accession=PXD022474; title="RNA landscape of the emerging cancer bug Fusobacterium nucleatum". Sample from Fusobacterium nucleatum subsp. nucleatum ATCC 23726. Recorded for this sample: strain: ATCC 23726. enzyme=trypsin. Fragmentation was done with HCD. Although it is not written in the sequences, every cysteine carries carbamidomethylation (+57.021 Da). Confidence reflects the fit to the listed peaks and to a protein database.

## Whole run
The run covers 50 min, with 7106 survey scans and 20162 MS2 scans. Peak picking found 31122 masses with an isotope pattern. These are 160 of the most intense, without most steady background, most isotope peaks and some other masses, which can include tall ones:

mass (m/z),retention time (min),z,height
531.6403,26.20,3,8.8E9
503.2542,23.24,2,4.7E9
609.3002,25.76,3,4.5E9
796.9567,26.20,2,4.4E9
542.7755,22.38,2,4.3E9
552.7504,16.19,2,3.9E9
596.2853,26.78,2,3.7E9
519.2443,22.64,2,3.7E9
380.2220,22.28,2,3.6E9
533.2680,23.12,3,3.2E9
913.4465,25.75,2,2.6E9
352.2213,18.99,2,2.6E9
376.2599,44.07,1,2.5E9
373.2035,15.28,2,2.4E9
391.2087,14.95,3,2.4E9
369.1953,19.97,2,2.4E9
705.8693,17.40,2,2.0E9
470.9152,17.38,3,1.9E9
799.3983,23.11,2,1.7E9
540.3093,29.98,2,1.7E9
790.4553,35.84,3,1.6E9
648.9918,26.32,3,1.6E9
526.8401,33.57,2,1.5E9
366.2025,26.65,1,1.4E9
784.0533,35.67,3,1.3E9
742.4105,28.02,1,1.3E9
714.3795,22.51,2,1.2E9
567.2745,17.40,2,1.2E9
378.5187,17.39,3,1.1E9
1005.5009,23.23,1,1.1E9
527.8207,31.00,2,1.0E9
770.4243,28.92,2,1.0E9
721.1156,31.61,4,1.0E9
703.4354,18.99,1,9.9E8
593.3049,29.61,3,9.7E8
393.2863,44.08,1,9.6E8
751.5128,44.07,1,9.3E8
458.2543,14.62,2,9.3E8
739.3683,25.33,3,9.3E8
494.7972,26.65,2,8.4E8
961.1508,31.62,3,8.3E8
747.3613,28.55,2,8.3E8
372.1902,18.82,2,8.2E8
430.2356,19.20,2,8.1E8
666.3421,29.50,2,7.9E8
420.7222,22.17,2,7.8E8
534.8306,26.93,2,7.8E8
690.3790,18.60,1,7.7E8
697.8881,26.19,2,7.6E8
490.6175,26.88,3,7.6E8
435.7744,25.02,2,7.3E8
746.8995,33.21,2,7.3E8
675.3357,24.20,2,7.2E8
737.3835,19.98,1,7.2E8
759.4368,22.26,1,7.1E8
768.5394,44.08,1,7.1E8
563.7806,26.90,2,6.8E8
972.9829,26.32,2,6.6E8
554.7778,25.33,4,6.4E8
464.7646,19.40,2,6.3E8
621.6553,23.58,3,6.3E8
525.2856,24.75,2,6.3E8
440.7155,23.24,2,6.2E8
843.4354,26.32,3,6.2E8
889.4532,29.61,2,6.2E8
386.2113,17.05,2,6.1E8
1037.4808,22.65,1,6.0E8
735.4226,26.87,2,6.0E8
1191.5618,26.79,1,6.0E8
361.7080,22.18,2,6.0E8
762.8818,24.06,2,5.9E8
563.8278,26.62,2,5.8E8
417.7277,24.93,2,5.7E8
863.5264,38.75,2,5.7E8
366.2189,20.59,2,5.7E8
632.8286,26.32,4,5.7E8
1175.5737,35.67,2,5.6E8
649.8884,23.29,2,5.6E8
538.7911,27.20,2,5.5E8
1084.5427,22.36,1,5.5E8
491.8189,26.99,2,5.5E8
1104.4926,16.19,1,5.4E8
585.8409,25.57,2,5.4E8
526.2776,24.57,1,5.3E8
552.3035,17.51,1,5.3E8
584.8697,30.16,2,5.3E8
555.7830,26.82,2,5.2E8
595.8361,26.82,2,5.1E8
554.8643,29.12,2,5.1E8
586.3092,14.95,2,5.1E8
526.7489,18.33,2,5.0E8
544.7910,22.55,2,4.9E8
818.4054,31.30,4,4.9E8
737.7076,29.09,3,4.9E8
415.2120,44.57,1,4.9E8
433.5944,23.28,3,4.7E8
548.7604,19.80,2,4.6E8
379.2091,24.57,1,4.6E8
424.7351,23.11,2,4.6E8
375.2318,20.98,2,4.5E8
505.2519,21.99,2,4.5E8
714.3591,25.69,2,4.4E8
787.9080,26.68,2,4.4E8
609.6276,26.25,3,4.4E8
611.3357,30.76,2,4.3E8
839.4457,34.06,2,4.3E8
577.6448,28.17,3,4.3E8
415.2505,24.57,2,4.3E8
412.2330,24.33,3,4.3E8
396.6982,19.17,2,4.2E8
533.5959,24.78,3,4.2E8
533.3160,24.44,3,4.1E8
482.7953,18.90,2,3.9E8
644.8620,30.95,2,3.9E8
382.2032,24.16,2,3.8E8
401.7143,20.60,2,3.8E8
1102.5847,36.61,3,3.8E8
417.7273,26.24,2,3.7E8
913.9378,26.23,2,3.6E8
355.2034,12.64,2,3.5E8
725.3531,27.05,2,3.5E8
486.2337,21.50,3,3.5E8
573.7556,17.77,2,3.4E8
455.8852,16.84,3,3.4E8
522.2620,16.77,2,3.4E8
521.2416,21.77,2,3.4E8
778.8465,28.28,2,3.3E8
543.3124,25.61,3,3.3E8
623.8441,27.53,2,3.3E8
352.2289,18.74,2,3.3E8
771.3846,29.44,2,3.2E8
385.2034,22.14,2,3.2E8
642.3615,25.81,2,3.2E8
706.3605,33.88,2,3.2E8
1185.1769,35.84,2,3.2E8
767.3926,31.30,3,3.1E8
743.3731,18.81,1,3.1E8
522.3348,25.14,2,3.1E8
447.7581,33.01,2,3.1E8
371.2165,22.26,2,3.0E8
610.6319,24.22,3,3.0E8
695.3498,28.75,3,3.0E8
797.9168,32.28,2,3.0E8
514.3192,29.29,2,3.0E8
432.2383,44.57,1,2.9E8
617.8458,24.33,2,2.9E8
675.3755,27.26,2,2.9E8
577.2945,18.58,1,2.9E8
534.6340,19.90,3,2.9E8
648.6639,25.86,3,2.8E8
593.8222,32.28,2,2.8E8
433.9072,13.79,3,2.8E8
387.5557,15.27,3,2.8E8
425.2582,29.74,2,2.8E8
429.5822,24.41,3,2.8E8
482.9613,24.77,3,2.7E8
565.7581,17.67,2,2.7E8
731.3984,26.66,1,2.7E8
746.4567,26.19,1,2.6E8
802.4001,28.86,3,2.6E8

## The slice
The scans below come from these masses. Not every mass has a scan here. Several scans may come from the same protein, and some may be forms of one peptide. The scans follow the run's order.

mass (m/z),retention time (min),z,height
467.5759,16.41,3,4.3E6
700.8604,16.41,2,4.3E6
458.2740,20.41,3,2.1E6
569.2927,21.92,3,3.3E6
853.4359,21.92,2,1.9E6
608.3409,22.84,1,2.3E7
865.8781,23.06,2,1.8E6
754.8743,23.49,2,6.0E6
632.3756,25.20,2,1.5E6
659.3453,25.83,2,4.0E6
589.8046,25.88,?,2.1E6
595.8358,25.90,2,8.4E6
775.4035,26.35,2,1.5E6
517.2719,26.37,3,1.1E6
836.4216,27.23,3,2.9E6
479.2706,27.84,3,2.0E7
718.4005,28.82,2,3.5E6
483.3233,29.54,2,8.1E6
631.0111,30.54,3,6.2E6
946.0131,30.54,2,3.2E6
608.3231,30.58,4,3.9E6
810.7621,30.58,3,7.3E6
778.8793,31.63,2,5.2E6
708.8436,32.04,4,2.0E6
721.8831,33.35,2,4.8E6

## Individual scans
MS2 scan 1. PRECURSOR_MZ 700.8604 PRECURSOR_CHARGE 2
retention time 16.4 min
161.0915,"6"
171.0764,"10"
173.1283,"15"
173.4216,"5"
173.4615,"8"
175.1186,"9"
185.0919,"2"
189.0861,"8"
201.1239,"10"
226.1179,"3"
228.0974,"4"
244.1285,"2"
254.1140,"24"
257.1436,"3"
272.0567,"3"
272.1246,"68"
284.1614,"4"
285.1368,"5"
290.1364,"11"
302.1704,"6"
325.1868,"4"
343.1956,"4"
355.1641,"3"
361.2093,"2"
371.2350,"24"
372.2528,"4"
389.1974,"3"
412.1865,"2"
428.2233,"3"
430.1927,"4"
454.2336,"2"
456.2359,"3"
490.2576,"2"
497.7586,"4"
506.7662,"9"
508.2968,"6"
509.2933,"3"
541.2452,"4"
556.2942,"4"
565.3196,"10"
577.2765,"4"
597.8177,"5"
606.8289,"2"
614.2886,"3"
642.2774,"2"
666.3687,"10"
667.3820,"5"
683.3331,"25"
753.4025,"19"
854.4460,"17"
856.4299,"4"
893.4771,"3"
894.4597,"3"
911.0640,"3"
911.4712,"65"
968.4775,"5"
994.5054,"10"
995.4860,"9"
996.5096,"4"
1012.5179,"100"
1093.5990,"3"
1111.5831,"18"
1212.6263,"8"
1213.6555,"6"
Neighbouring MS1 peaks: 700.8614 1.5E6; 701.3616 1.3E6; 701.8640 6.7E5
Match: STTVTGTSTGHPVR
Confidence: almost certain
Fragment ions:
a2: 161.0915
b2-H2O: 171.0764
internal TV-CO: 173.1283
y1: 175.1186
b2: 189.0861
internal TV: 201.1239
b3-H2O: 272.1246
internal TTV-H2O: 284.1614
b3: 290.1364
internal TTV: 302.1704
a4: 361.2093
y3: 371.2350
b4: 389.1974
y9^2: 456.2359
b5: 490.2576
y10-H2O^2: 497.7586
y10^2: 506.7662
y4: 508.2968
y11^2: 556.2942
y5: 565.3196
y12-H2O^2: 597.8177
y12^2: 606.8289
y6: 666.3687
y7: 753.4025
y8: 854.4460
y9: 911.4712
y10-H2O: 994.5054
y10-NH3: 995.4860
y10: 1012.5179
y11: 1111.5831
y12: 1212.6263

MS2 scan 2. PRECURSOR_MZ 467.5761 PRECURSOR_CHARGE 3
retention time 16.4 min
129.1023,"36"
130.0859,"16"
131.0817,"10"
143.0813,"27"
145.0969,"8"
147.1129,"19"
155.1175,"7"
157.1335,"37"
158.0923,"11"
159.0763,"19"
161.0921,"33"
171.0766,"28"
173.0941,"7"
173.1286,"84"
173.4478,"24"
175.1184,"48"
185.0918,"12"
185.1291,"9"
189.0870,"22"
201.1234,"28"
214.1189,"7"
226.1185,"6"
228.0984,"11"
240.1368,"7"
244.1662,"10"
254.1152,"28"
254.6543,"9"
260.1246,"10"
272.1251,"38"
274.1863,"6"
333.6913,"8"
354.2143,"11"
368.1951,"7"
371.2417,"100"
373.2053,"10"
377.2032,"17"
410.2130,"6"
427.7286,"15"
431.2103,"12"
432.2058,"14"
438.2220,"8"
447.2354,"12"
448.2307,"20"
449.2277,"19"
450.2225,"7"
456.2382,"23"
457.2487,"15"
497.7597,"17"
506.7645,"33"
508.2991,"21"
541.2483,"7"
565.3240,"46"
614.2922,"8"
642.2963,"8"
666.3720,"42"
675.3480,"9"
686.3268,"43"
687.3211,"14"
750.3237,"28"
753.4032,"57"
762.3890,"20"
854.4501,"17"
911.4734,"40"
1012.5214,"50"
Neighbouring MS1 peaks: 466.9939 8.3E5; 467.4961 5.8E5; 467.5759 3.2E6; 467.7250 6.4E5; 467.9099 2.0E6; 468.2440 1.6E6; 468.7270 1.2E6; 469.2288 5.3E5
The same neutral mass as scan 1, in a different charge state and at about the same time. Shared peaks include scan 1's y5, y6, y7, y8, y9, y9^2, y10 and y10^2.
Match: STTVTGTSTGHPVR
Confidence: almost certain
Fragment ions:
internal TG-CO: 131.0817
y1-NH3: 158.0923
internal TG: 159.0763
a2: 161.0921
b2-H2O: 171.0766
internal TV-CO: 173.1286
y1: 175.1184
b2: 189.0870
internal TV: 201.1234
y4^2: 254.6543
internal TGT: 260.1246
b3-H2O: 272.1251
y2: 274.1863
y6^2: 333.6913
y3-NH3: 354.2143
y7-H2O^2: 368.1951
y3: 371.2417
y7^2: 377.2032
y8^2: 427.7286
y9-H2O^2: 447.2354
y9^2: 456.2382
y10-H2O^2: 497.7597
y10^2: 506.7645
y4: 508.2991
y5: 565.3240
y6: 666.3720
y7: 753.4032
y8: 854.4501
y9: 911.4734
y10: 1012.5214

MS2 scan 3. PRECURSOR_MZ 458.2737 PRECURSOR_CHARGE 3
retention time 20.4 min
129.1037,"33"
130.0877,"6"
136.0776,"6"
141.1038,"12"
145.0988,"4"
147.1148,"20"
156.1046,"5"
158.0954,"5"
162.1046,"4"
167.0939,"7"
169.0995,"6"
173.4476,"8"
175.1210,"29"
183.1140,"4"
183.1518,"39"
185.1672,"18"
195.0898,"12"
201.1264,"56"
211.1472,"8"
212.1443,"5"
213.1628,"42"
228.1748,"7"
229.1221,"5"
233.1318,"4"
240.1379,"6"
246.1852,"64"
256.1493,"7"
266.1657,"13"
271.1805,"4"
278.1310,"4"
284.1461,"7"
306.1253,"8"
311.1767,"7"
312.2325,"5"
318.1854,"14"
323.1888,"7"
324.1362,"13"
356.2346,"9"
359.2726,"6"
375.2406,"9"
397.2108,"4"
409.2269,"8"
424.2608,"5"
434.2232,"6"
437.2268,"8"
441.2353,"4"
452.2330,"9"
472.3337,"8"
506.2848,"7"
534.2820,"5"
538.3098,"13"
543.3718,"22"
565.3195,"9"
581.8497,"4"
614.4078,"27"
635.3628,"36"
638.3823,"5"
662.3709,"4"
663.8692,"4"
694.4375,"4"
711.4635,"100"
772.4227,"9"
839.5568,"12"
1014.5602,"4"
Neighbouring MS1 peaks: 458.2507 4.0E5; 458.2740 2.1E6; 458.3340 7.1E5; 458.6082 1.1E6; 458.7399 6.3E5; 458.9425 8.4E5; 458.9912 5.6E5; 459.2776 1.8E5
Match: PIEGHKPAAAILR
Confidence: almost certain
Fragment ions:
y1-NH3: 158.0954
y1: 175.1210
a2: 183.1518
b2: 211.1472
internal PAA: 240.1379
y2-NH3: 271.1805
internal EGH-H2O: 306.1253
internal PAAA: 311.1767
internal GHK: 323.1888
internal EGH: 324.1362
y7^2: 356.2346
b4: 397.2108
internal PAAAI: 424.2608
internal EGHK: 452.2330
y4: 472.3337
b5: 534.2820
y5: 543.3718
y11^2: 581.8497
y6: 614.4078
y12^2: 638.3823
b6: 662.3709
y7-NH3: 694.4375
y7: 711.4635
y8: 839.5568

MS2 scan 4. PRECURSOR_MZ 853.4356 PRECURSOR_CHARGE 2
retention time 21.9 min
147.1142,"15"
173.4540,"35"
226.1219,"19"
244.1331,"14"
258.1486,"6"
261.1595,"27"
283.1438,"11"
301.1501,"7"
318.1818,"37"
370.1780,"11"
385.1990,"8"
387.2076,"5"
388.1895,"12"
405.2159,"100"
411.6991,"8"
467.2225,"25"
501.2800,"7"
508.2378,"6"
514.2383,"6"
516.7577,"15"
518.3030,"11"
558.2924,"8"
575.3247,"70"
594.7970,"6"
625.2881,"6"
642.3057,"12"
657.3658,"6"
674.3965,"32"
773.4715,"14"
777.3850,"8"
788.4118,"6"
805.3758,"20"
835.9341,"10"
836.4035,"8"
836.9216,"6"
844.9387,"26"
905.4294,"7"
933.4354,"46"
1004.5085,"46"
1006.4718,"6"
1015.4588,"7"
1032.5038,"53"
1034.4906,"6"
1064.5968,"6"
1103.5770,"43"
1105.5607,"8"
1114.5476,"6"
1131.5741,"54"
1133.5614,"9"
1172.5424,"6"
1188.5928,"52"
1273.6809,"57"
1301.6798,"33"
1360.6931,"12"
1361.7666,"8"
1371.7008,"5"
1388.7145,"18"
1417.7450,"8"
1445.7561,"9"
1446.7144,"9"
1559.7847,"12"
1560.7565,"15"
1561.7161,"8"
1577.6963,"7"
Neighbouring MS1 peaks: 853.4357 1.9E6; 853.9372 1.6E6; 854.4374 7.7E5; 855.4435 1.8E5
Match: NNREQYQVVGISGNK
Confidence: almost certain
Fragment ions:
y1: 147.1142
y2-NH3: 244.1331
internal GIS: 258.1486
y2: 261.1595
y3: 318.1818
b3: 385.1990
y4-H2O: 387.2076
y4-NH3: 388.1895
y4: 405.2159
b7^2: 467.2225
y5-NH3: 501.2800
b8-NH3^2: 508.2378
b4: 514.2383
b8^2: 516.7577
y5: 518.3030
y6-NH3: 558.2924
y6: 575.3247
b10^2: 594.7970
b5: 642.3057
y7-NH3: 657.3658
y7: 674.3965
y8: 773.4715
b6: 805.3758
parent-NH3^2: 844.9387
b7: 933.4354
a8: 1004.5085
b8: 1032.5038
y10: 1064.5968
a9: 1103.5770
b9-NH3: 1114.5476
b9: 1131.5741
b10: 1188.5928
a11: 1273.6809
b11: 1301.6798
b12-NH3: 1371.7008
b12: 1388.7145
b14: 1559.7847

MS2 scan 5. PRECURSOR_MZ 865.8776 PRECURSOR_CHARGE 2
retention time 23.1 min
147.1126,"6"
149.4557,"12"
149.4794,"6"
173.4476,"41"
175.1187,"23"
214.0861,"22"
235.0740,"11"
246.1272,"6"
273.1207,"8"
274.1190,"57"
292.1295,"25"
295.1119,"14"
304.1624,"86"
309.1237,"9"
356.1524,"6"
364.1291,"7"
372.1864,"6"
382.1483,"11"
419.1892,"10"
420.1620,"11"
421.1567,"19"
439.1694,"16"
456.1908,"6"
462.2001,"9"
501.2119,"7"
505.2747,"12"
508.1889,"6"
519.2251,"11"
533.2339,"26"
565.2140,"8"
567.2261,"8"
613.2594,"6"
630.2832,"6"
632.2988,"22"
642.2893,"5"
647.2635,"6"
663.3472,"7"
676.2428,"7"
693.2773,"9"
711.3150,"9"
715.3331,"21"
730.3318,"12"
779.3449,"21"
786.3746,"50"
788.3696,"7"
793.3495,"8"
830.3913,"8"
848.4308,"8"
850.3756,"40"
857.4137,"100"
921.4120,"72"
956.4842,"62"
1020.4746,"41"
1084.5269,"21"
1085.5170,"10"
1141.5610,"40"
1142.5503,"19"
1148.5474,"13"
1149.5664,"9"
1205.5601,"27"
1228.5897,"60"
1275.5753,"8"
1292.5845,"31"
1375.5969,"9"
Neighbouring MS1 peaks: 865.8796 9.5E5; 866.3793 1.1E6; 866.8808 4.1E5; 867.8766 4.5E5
Match: GSFM[Oxidation]SGQVAAM[Oxidation]VNDER
Confidence: almost certain
Fragment ions:
y1: 175.1187
internal M[Oxidation]S: 235.0740
internal SGQ: 273.1207
b3-H2O: 274.1190
b3: 292.1295
internal FM[Oxidation]: 295.1119
y2: 304.1624
internal SGQV: 372.1864
y3: 419.1892
b4-H2O: 421.1567
b4: 439.1694
b5-CH4SO: 462.2001
b5-H2O: 508.1889
y4: 533.2339
b6-H2O: 565.2140
y5: 632.2988
b7-H2O: 693.2773
y13-H2O^2: 711.3150
y6: 779.3449
y7-CH4SO: 786.3746
y7: 850.3756
y8-CH4SO: 857.4137
y8: 921.4120
y9-CH4SO: 956.4842
y9: 1020.4746
y11-CH4SO: 1141.5610
y10: 1148.5474
y11: 1205.5601
y12-CH4SO: 1228.5897
y12-NH3: 1275.5753
y12: 1292.5845

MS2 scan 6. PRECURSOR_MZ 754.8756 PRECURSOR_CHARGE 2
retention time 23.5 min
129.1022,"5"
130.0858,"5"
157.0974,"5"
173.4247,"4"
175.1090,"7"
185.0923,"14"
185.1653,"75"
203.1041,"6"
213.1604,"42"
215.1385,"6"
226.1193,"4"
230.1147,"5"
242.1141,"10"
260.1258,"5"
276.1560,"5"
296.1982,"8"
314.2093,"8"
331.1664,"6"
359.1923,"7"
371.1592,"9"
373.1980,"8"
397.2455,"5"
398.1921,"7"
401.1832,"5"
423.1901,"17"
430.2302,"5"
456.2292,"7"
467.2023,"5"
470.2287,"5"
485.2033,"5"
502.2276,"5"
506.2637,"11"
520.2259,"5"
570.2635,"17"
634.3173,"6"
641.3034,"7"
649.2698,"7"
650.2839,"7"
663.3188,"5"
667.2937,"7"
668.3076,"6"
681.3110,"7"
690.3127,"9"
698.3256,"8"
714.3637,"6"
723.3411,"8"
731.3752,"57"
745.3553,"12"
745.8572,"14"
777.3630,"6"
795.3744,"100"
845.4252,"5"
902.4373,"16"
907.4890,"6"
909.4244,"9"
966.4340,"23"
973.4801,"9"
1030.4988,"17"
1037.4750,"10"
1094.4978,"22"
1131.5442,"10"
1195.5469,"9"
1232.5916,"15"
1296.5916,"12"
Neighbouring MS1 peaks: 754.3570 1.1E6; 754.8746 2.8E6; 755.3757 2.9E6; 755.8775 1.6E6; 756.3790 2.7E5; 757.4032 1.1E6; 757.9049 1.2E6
Match: VITTGAGNPGAFM[Oxidation]EK
Confidence: almost certain
Fragment ions:
y1-H2O: 129.1022
y1-NH3: 130.0858
internal TT-CO: 175.1090
internal TT-H2O: 185.0923
a2: 185.1653
internal TT: 203.1041
b2: 213.1604
internal IT: 215.1385
internal PGA: 226.1193
internal TGA: 230.1147
internal TTG-H2O: 242.1141
internal TTG: 260.1258
y2: 276.1560
b3-H2O: 296.1982
b3: 314.2093
y3-CH4SO: 359.1923
b4-H2O: 397.2455
y7^2: 398.1921
y3: 423.1901
y4-CH4SO: 506.2637
internal PGAFM[Oxidation]: 520.2259
y4: 570.2635
y5: 641.3034
internal PGAFM[Oxidation]E: 649.2698
y6: 698.3256
y7-CH4SO: 731.3752
y7-H2O: 777.3630
y7: 795.3744
y8-CH4SO: 845.4252
y9-CH4SO: 902.4373
y8: 909.4244
y9: 966.4340
y10-CH4SO: 973.4801
y11-CH4SO: 1030.4988
y10: 1037.4750
y11: 1094.4978
y12-CH4SO: 1131.5442
y12: 1195.5469
y13-CH4SO: 1232.5916
y13: 1296.5916

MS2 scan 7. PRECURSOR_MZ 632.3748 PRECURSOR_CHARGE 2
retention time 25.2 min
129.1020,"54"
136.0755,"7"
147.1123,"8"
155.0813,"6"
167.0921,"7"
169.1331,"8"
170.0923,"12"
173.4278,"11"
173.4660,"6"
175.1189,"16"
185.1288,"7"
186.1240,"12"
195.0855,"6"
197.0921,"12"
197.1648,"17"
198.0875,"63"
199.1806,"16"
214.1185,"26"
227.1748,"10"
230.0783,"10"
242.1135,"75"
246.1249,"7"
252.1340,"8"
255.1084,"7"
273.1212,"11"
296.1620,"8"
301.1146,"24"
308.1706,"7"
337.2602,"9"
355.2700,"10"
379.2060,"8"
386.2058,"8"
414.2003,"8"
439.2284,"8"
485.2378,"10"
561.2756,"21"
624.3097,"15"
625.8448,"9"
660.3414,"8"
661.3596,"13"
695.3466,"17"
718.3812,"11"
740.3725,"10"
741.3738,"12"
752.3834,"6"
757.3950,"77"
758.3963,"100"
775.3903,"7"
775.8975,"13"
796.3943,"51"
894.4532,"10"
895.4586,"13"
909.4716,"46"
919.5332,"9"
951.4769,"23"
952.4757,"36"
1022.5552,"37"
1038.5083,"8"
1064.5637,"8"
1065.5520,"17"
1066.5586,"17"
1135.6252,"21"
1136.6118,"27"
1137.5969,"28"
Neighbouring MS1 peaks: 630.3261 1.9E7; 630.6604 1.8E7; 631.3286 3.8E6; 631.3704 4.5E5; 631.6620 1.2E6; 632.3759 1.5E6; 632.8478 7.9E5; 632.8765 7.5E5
Match: KLIITASGGTFR
Confidence: almost certain
Fragment ions:
y1: 175.1189
b3-H2O: 337.2602
b3: 355.2700
y6: 624.3097
y7: 695.3466
y8: 796.3943
y9: 909.4716
y10: 1022.5552

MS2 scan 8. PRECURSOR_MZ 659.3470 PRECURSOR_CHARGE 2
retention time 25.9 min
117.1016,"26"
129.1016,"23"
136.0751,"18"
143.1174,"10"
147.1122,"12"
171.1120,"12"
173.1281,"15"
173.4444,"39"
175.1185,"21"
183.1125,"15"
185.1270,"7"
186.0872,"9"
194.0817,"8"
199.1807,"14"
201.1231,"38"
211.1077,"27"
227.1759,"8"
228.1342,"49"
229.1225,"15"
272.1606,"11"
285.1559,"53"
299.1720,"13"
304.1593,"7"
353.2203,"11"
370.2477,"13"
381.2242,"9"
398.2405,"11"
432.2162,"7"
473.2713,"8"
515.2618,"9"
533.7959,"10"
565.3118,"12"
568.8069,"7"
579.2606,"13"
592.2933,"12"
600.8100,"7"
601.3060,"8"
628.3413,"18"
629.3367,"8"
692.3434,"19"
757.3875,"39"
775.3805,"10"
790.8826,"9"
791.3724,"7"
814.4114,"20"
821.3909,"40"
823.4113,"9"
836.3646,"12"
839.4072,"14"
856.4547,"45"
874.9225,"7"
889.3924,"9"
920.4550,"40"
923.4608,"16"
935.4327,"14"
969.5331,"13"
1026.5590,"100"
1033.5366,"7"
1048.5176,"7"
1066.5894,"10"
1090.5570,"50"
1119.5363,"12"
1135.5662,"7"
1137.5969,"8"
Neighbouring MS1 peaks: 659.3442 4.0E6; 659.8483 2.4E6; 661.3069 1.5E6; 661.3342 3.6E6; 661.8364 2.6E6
Match: VQGLVEIM[Oxidation]QER
Confidence: almost certain
Fragment ions:
y1: 175.1185
b2-NH3: 211.1077
b2: 228.1342
b3: 285.1559
internal QGL: 299.1720
y2: 304.1593
a4: 370.2477
b4: 398.2405
y3: 432.2162
y4-CH4SO: 515.2618
y4: 579.2606
y10-H2O^2: 600.8100
y10-NH3^2: 601.3060
y5-CH4SO: 628.3413
y5: 692.3434
y6-CH4SO: 757.3875
y6: 821.3909
y7-CH4SO: 856.4547
y7: 920.4550
y8-CH4SO: 969.5331
y9-CH4SO: 1026.5590
y8: 1033.5366
y9: 1090.5570

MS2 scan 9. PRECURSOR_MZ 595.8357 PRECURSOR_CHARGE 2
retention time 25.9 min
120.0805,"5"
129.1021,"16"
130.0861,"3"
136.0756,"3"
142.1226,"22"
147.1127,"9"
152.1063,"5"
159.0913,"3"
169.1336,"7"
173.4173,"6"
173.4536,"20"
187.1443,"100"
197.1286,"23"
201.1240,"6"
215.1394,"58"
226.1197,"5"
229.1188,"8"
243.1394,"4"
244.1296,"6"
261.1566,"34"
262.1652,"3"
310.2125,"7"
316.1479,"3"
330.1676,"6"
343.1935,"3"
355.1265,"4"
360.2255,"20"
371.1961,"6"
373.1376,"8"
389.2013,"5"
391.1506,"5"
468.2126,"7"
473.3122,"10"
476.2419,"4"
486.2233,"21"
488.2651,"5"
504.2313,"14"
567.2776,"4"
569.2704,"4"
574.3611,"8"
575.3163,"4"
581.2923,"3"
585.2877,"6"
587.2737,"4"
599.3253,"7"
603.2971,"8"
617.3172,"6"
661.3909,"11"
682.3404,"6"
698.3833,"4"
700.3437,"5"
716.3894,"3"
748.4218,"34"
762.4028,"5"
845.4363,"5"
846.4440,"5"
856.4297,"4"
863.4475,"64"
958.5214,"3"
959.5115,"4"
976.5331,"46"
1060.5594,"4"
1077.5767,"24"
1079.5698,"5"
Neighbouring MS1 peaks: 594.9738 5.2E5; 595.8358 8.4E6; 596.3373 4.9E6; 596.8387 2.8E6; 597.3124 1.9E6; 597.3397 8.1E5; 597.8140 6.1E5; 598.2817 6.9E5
Match: ITIDSSTLVNK
Confidence: almost certain
Fragment ions:
y1-H2O: 129.1021
y1-NH3: 130.0861
y1: 147.1127
a2: 187.1443
b2-H2O: 197.1286
internal ID-CO: 201.1240
b2: 215.1394
internal ID: 229.1188
y2-NH3: 244.1296
y2: 261.1566
b3-H2O: 310.2125
internal TID: 330.1676
y3-NH3: 343.1935
y3: 360.2255
internal SSTL: 389.2013
y4: 473.3122
y5: 574.3611
b6: 617.3172
y6: 661.3909
b7-H2O: 700.3437
y7: 748.4218
y8-H2O: 845.4363
y8: 863.4475
y9-H2O: 958.5214
y9-NH3: 959.5115
y9: 976.5331
y10-NH3: 1060.5594
y10: 1077.5767

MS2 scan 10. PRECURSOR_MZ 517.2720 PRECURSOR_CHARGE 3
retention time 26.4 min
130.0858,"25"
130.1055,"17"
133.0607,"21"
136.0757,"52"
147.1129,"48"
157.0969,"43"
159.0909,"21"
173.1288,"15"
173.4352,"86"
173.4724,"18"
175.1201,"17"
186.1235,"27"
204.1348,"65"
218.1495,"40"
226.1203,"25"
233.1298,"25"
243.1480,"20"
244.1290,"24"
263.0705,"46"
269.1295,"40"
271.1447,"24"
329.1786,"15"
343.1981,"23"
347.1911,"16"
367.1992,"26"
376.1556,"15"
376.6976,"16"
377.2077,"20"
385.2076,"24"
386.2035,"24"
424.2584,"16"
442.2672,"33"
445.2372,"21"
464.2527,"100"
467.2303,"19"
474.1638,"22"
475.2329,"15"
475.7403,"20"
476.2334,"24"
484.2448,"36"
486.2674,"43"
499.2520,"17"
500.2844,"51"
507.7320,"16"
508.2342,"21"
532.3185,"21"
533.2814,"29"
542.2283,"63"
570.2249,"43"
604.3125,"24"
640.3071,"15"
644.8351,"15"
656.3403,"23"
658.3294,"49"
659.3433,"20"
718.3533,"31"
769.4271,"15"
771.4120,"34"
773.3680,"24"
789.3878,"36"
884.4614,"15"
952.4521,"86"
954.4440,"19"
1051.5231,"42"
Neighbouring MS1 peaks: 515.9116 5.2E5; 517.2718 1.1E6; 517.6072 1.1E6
Match: GVVDKVYANAWEAK
Confidence: almost certain
Fragment ions:
y1-NH3: 130.0858
Imm-Y: 136.0757
y1: 147.1129
b2: 157.0969
Imm-W: 159.0909
y2: 218.1495
y3-H2O: 329.1786
internal VDK: 343.1981
y3: 347.1911
internal VVDK: 442.2672
y5: 604.3125
y6: 718.3533
y7: 789.3878
y8: 952.4521
y9: 1051.5231

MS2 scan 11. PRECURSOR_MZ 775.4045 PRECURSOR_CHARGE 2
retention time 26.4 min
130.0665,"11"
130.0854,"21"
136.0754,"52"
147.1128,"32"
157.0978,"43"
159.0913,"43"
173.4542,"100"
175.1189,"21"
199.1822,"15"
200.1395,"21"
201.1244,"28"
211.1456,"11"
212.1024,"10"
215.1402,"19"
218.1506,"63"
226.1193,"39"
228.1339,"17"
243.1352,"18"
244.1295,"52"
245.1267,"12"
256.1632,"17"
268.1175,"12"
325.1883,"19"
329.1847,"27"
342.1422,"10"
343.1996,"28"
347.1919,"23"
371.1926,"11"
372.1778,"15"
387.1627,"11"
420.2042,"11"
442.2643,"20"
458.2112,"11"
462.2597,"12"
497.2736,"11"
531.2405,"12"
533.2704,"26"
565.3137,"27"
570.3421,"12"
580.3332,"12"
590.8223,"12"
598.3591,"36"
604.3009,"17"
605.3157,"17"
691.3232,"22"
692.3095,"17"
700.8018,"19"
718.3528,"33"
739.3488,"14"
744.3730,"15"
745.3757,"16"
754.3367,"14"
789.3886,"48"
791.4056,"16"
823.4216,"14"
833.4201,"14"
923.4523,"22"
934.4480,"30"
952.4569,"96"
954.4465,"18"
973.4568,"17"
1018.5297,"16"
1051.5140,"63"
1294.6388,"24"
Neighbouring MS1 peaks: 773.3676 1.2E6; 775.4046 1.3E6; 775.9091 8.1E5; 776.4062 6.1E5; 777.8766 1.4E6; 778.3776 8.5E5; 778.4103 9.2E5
Same neutral mass as scan 10, in a different charge state and at about the same time. Shared peaks include that scan's y1, y2, y3, y5, y6, y7, y8 and y9.
Match: GVVDKVYANAWEAK
Confidence: almost certain
Fragment ions:
y1-NH3: 130.0854
Imm-Y: 136.0754
y1: 147.1128
b2: 157.0978
Imm-W: 159.0913
y2-H2O: 200.1395
y2-NH3: 201.1244
y2: 218.1506
internal DK: 244.1295
b3: 256.1632
y3-H2O: 329.1847
a4: 343.1996
y3: 347.1919
b4: 371.1926
internal VVDK: 442.2643
y4: 533.2704
b6: 598.3591
y5: 604.3009
y6: 718.3528
y7: 789.3886
y8-H2O: 934.4480
y8: 952.4569
y9: 1051.5140
y11: 1294.6388

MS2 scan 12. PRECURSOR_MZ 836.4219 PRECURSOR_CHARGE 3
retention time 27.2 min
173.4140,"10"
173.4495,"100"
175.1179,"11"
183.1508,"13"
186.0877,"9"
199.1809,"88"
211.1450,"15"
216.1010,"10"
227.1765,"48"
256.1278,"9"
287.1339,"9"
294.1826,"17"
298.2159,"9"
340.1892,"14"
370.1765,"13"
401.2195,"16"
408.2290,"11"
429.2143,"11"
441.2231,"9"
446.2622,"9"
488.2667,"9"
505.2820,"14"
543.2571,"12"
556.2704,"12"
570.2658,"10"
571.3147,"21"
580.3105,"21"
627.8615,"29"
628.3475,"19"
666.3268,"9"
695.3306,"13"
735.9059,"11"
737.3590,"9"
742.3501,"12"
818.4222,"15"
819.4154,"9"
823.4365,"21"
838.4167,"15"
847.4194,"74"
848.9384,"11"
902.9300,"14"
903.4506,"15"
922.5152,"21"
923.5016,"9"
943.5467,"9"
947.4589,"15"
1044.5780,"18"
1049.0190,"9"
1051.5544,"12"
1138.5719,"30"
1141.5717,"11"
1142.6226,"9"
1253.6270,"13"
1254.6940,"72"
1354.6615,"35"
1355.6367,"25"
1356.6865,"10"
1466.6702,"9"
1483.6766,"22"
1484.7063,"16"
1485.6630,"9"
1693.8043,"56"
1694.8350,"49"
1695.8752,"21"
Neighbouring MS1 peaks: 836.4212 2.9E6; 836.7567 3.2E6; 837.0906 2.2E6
Match: IIANTTAEPLETDSEVKDEIYR
Confidence: almost certain
Fragment ions:
y1: 175.1179
internal PL-CO: 183.1508
internal AN: 186.0877
a2: 199.1809
internal PL: 211.1450
b2: 227.1765
internal ANT: 287.1339
b3: 298.2159
internal EPL: 340.1892
y4: 580.3105
y5: 695.3306
y19^3: 737.3590
y12^2: 742.3501
y6: 823.4365
y14-H2O^2: 838.4167
y14^2: 847.4194
y15-H2O^2: 902.9300
y7: 922.5152
y16^2: 947.4589
y8: 1051.5544
y9: 1138.5719
y11: 1354.6615
y12-NH3: 1466.6702
y12: 1483.6766
y14: 1693.8043

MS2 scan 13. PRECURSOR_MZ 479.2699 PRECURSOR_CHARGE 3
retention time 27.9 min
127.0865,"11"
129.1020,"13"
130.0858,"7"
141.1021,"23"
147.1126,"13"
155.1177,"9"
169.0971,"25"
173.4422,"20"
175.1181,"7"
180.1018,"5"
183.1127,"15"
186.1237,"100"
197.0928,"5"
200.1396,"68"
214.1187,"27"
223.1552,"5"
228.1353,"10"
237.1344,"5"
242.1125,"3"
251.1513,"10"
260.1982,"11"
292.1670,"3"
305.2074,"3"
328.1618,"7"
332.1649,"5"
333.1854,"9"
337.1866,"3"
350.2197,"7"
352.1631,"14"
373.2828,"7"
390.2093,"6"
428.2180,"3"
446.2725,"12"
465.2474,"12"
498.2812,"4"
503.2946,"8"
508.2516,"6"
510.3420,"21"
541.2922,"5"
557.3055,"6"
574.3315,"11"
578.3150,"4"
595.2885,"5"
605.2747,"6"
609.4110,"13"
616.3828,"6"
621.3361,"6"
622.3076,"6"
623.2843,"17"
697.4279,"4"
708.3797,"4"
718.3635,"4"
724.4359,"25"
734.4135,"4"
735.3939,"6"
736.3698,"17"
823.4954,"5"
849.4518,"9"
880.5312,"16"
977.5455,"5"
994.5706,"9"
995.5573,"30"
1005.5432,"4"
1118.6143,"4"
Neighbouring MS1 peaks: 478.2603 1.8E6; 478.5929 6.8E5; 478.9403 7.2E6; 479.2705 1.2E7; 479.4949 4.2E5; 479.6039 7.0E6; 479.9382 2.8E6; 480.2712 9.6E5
Match: NVNIDGVDVHILK
Confidence: almost certain
Fragment ions:
y1-H2O: 129.1020
y1-NH3: 130.0858
y1: 147.1126
a2: 186.1237
b2-NH3: 197.0928
internal NI-CO: 200.1396
b2: 214.1187
internal HI-CO: 223.1552
internal NI: 228.1353
internal VH: 237.1344
internal HI: 251.1513
y2: 260.1982
y5^2: 305.2074
b3: 328.1618
internal VHI: 350.2197
internal DVH: 352.1631
y3: 373.2828
internal DVHI: 465.2474
y9^2: 498.2812
y4: 510.3420
b6-H2O: 595.2885
y5: 609.4110
y6: 724.4359
y7: 823.4954
y8: 880.5312
y9-H2O: 977.5455
y9: 995.5573

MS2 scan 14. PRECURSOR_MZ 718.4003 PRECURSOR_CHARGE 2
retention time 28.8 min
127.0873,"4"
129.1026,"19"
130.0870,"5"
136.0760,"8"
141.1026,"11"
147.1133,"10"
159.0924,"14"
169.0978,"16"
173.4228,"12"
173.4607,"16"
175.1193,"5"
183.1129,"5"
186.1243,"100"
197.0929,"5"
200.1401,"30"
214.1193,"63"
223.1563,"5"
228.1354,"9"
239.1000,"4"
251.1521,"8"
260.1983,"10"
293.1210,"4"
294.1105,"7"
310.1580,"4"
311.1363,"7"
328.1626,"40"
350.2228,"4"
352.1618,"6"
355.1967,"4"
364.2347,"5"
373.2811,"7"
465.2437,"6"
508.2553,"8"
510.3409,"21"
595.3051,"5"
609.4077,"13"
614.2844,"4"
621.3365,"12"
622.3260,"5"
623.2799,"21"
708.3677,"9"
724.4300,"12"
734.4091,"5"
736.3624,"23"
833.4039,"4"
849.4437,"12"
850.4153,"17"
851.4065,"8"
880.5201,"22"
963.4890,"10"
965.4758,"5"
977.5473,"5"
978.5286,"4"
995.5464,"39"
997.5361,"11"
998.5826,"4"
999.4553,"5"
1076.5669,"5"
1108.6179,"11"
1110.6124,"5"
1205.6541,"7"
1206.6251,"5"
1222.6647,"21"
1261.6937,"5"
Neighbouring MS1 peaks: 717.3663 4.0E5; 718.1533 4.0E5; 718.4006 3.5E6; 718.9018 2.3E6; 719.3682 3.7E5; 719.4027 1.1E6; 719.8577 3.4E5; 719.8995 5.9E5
Same neutral mass as scan 13, at another charge. The peaks in common include that scan's y1, y2, y3, y4, y5, y6, y8 and y9.
Match: NVNIDGVDVHILK
Confidence: almost certain
Fragment ions:
y1-H2O: 129.1026
y1-NH3: 130.0870
y1: 147.1133
a2: 186.1243
b2-NH3: 197.0929
internal NI-CO: 200.1401
b2: 214.1193
internal HI-CO: 223.1563
internal NI: 228.1354
internal HI: 251.1521
y2: 260.1983
b3-NH3: 311.1363
b3: 328.1626
internal DVH: 352.1618
internal HIL: 364.2347
y3: 373.2811
internal DVHI: 465.2437
y4: 510.3409
y5: 609.4077
y6: 724.4300
y8: 880.5201
y9-H2O: 977.5473
y9-NH3: 978.5286
y9: 995.5464
y10: 1108.6179
y11-NH3: 1205.6541
y11: 1222.6647

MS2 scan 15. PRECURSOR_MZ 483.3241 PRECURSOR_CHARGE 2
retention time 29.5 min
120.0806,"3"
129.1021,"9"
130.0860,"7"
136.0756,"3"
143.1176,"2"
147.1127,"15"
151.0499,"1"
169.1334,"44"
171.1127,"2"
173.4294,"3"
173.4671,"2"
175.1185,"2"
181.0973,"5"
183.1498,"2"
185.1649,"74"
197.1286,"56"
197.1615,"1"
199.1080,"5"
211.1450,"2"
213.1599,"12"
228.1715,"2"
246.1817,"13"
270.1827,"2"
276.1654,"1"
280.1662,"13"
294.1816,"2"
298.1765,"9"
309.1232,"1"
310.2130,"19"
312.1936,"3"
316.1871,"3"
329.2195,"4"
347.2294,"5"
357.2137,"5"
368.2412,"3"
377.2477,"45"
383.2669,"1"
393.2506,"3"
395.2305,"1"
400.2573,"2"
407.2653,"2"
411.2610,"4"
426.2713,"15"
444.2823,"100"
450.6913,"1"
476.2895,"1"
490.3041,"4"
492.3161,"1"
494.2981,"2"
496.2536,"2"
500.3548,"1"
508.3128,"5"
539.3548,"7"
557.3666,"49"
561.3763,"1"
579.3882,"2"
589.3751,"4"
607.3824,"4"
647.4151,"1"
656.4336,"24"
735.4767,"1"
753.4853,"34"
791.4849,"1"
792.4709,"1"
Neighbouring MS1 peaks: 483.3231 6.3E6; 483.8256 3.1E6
Match: VIPVIPTVK
Confidence: almost certain
Fragment ions:
y1-H2O: 129.1021
y1-NH3: 130.0860
y1: 147.1127
internal PV-CO: 169.1334
internal PT-CO: 171.1127
internal PT-H2O: 181.0973
internal IP-CO: 183.1498
a2: 185.1649
internal PV: 197.1286
internal PT: 199.1080
internal IP: 211.1450
b2: 213.1599
y2-H2O: 228.1715
y2: 246.1817
y5-H2O^2: 270.1827
internal PTV-H2O: 280.1662
internal IPT-H2O: 294.1816
internal PTV: 298.1765
b3: 310.2130
internal IPT: 312.1936
y3-H2O: 329.2195
y3: 347.2294
y7-H2O^2: 368.2412
y7^2: 377.2477
internal PVIP: 407.2653
internal VIPT: 411.2610
y4-H2O: 426.2713
y4: 444.2823
internal PVIPT: 508.3128
y5-H2O: 539.3548
y5: 557.3666
internal PVIPTV: 607.3824
y6: 656.4336
y7-H2O: 735.4767
y7: 753.4853

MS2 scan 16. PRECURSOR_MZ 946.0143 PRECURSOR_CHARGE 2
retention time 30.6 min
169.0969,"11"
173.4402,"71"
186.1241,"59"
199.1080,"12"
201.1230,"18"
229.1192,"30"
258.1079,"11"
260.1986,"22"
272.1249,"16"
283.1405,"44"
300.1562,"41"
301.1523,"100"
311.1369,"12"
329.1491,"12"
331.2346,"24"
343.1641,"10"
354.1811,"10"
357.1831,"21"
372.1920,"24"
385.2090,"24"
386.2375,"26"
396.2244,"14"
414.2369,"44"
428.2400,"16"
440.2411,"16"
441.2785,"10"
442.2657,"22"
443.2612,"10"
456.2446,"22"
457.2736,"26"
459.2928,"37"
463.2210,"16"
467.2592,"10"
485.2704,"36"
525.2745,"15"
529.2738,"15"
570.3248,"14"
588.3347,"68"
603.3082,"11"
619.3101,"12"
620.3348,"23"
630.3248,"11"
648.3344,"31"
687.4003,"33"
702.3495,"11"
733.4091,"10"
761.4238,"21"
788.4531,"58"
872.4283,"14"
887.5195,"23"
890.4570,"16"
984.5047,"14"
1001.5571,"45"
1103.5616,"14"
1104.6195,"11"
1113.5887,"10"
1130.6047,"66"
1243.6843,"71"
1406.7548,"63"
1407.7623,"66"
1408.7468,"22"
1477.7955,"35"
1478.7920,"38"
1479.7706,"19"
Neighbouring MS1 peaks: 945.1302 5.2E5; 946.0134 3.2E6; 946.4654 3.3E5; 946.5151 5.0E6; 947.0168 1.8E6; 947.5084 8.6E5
Match: GKDLAYLENVTVEQALK
Confidence: almost certain
Fragment ions:
b2-NH3: 169.0969
b2: 186.1241
internal VT: 201.1230
internal DL: 229.1192
internal EQ: 258.1079
y2: 260.1986
b3-H2O: 283.1405
internal DLA: 300.1562
b3: 301.1523
y3: 331.2346
internal ENV: 343.1641
a4: 386.2375
b4-H2O: 396.2244
b4: 414.2369
y4-H2O: 441.2785
y4-NH3: 442.2657
internal LENV: 456.2446
a5: 457.2736
y4: 459.2928
internal DLAY: 463.2210
b5-H2O: 467.2592
b5: 485.2704
y5-H2O: 570.3248
y5: 588.3347
b6-H2O: 630.3248
b6: 648.3344
y6: 687.4003
b7: 761.4238
y7: 788.4531
y8: 887.5195
b8: 890.4570
y9: 1001.5571
b10: 1103.5616
y10-NH3: 1113.5887
y10: 1130.6047
y11: 1243.6843
y12: 1406.7548
y12 13C: 1407.7623
y13: 1477.7955
y13 13C: 1478.7920

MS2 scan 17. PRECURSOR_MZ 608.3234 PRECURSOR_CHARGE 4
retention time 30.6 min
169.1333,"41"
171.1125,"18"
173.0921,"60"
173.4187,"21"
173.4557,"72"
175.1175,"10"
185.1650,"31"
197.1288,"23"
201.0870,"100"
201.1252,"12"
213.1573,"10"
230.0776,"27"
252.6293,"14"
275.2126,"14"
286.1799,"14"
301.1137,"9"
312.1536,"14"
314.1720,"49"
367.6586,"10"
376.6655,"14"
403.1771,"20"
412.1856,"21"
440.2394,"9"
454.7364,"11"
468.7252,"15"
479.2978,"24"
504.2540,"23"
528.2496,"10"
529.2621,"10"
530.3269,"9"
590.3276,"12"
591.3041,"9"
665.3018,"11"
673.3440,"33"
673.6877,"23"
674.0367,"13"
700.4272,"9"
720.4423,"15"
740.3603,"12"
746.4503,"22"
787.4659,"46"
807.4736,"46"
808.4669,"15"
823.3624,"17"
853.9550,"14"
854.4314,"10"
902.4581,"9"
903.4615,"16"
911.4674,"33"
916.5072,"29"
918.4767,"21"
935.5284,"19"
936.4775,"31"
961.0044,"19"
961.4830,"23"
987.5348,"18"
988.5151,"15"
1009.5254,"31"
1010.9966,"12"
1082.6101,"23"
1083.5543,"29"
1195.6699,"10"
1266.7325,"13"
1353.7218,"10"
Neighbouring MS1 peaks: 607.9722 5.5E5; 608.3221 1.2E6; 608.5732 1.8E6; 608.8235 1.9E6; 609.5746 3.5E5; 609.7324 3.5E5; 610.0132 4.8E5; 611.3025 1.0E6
Match: AEIVPVDSEHSALFQSLQGFKK
Confidence: almost certain
Fragment ions:
internal VP-CO: 169.1333
a2: 173.0921
internal VP: 197.1288
b2: 201.0870
internal SL: 201.1252
y2: 275.2126
a3: 286.1799
internal PVD: 312.1536
b3: 314.1720
y4: 479.2978
y5-NH3: 590.3276
y18^3: 673.3440
y6: 720.4423
y7: 807.4736
y15^2: 853.9550
y16-H2O^2: 902.4581
b17-H2O^2: 903.4615
y16^2: 911.4674
y8: 935.5284
y17^2: 961.0044
y18^2: 1009.5254
y9: 1082.6101
y10: 1195.6699
y11: 1266.7325

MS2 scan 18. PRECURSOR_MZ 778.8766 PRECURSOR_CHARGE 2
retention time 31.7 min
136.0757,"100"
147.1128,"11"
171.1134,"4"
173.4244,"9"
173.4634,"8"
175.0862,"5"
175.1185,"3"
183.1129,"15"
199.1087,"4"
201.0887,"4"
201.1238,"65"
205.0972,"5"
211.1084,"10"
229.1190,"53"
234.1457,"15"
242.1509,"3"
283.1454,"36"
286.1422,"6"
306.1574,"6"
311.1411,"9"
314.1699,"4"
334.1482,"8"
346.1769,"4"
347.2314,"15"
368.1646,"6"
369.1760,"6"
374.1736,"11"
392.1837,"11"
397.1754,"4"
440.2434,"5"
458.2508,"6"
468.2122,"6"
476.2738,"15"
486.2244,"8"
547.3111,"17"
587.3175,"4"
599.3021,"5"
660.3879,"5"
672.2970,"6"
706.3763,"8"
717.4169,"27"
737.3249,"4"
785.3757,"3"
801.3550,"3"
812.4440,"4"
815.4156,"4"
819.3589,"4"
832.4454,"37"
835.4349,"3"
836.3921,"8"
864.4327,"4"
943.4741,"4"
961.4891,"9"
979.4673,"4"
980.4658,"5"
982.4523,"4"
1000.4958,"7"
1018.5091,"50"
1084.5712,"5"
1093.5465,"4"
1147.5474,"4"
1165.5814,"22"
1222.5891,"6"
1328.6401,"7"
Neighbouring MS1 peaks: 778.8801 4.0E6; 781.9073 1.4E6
Match: EVYFGEN[Deamidated]GLAELSK
Confidence: almost certain
Fragment ions:
Imm-Y: 136.0757
y1: 147.1128
internal GL: 171.1134
internal AE: 201.0887
a2: 201.1238
internal FG: 205.0972
b2-H2O: 211.1084
b2: 229.1190
y2: 234.1457
internal GLA: 242.1509
internal YF-CO: 283.1454
internal N[Deamidated]GL: 286.1422
internal YF: 311.1411
internal LAE: 314.1699
y3: 347.2314
internal YFG: 368.1646
b3-H2O: 374.1736
b3: 392.1837
y4: 476.2738
y5: 547.3111
y7: 717.4169
y8-NH3: 815.4156
y8: 832.4454
y9-H2O: 943.4741
y9: 961.4891
y10-H2O: 1000.4958
y10: 1018.5091
y11: 1165.5814
y12: 1328.6401

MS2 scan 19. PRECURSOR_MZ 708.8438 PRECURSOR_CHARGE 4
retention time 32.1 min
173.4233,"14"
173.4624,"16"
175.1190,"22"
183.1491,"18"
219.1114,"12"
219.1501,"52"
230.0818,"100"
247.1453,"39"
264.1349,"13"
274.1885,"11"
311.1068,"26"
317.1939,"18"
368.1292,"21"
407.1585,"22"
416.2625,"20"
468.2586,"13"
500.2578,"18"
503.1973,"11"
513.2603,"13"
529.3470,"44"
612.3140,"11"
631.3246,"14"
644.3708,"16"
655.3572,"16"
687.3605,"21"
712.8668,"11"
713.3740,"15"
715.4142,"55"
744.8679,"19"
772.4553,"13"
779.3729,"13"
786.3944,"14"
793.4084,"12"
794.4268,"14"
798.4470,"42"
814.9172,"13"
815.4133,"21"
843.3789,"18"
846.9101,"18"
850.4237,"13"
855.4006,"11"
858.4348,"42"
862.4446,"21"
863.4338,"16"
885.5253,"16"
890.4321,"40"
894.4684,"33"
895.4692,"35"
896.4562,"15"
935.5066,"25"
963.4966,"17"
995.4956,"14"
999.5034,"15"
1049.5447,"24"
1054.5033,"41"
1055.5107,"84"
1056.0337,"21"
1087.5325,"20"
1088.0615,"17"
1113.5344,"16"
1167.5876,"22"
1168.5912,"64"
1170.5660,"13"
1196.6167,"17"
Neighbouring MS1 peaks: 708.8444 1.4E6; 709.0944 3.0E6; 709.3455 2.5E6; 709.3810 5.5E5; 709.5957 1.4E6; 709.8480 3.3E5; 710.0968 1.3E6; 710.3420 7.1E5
Match: YM[Oxidation]GYKPSPLSGFDLFNHM[Oxidation]ADIVAAR
Confidence: almost certain
Fragment ions:
y1: 175.1190
b2: 311.1068
y3: 317.1939
b3: 368.1292
internal SGFD: 407.1585
y4: 416.2625
y9-CH4SO^2: 468.2586
y9^2: 500.2578
y5: 529.3470
y6: 644.3708
y12-CH4SO^2: 655.3572
y12^2: 687.3605
y13-CH4SO^2: 712.8668
y13-CH4SO^2 13C: 713.3740
y7: 715.4142
y13^2: 744.8679
b7-CH4SO: 779.3729
y8-CH4SO: 798.4470
y15-CH4SO^2: 814.9172
y15-CH4SO^2 13C: 815.4133
b7: 843.3789
y15^2: 846.9101
y16-CH4SO^2: 858.4348
y8: 862.4446
y16^2: 890.4321
y9-CH4SO: 935.5066
y18-CH4SO^2: 963.4966
y18^2: 995.4956
y9: 999.5034
y10-CH4SO: 1049.5447
y20^2: 1087.5325
y10: 1113.5344
y11-CH4SO: 1196.6167

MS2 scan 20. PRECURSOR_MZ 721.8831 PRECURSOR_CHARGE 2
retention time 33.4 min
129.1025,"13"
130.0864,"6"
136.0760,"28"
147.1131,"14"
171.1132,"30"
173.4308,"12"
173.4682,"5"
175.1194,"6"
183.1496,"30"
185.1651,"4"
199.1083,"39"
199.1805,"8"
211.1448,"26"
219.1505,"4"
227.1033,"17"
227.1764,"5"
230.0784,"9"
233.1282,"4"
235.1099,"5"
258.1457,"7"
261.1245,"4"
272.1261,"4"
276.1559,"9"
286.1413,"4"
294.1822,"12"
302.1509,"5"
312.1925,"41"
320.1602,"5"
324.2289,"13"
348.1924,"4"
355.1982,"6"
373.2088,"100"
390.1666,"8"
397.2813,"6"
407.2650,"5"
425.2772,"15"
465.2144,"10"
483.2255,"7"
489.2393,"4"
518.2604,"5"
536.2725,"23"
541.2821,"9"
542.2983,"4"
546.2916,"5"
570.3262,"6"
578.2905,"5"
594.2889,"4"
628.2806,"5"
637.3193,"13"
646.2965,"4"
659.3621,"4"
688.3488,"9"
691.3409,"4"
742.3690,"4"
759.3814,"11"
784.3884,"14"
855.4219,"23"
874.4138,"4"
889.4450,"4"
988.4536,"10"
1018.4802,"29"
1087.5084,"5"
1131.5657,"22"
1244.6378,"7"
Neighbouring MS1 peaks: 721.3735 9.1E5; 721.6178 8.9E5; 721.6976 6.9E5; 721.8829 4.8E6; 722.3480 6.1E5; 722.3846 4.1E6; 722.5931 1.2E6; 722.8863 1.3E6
Match: TPILYAFTYPEK
Confidence: almost certain
Fragment ions:
y1-H2O: 129.1025
y1-NH3: 130.0864
Imm-Y: 136.0760
y1: 147.1131
a2: 171.1132
internal PI-CO: 183.1496
b2: 199.1083
internal IL-CO: 199.1805
internal PI: 211.1448
internal PE: 227.1033
internal IL: 227.1764
internal YP-CO: 233.1282
internal YA: 235.1099
y2-H2O: 258.1457
internal YP: 261.1245
y2: 276.1559
b3-H2O: 294.1822
internal AFT-H2O: 302.1509
b3: 312.1925
internal AFT: 320.1602
internal PIL: 324.2289
internal LYA: 348.1924
y3-H2O: 355.1982
y3: 373.2088
internal YPE: 390.1666
a4: 397.2813
b4-H2O: 407.2650
b4: 425.2772
internal YAFT: 483.2255
y4-H2O: 518.2604
y4: 536.2725
b5-H2O: 570.3262
y5: 637.3193
y6: 784.3884
y7: 855.4219
y9: 1131.5657

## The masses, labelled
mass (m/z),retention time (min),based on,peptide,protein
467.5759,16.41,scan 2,STTVTGTSTGHPVR,fabI
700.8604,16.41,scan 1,STTVTGTSTGHPVR,fabI
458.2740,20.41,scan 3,PIEGHKPAAAILR,fldB
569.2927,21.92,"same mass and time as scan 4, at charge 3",NNREQYQVVGISGNK,dxr
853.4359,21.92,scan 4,NNREQYQVVGISGNK,dxr
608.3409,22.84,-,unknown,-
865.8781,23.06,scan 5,GSFM[Oxidation]SGQVAAM[Oxidation]VNDER,fabI
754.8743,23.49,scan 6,VITTGAGNPGAFM[Oxidation]EK,fabI
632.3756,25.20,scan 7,KLIITASGGTFR,dxr
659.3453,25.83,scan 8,VQGLVEIM[Oxidation]QER,fldB
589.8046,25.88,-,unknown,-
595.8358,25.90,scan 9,ITIDSSTLVNK,dxr
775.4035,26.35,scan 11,GVVDKVYANAWEAK,fldB
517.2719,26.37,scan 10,GVVDKVYANAWEAK,fldB
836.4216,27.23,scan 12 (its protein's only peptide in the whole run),IIANTTAEPLETDSEVKDEIYR,fabD (rests on one peptide)
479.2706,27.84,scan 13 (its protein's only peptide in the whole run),NVNIDGVDVHILK,Glycosyltransferase WbuB (A0A323TVI8) (rests on one peptide)
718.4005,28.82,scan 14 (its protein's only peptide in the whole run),NVNIDGVDVHILK,Glycosyltransferase WbuB (A0A323TVI8) (rests on one peptide)
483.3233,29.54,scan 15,VIPVIPTVK,fabI
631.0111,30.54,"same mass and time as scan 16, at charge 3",GKDLAYLENVTVEQALK,dxr
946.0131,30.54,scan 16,GKDLAYLENVTVEQALK,dxr
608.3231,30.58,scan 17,AEIVPVDSEHSALFQSLQGFKK,dxr
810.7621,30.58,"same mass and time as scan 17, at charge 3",AEIVPVDSEHSALFQSLQGFKK,dxr
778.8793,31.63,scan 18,EVYFGEN[Deamidated]GLAELSK,dxr
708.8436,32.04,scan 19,YM[Oxidation]GYKPSPLSGFDLFNHM[Oxidation]ADIVAAR,fldB
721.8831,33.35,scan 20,TPILYAFTYPEK,dxr

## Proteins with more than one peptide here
- Scans 1, 2, 5, 6 and 15: 4 peptides of Putative enoyl-[acyl-carrier-protein] reductase II (fabI, D5RC53). These scans cover residues 92-106, 114-122, 218-231 and 274-289 of its 318 residues.
- Scans 3, 8, 10, 11 and 19: 4 peptides of R-phenyllactate dehydratase, medium subunit (fldB, D5RC20). These scans cover residues 15-41, 215-239 and 402-412 of its 442 residues.
- Scans 4, 7, 9, 16, 17, 18 and 20: 7 peptides of 1-deoxy-D-xylulose 5-phosphate reductoisomerase (dxr, Q8R622). These scans cover residues 23-37, 74-87, 142-163, 168-196, 206-216 and 266-277 of its 387 residues.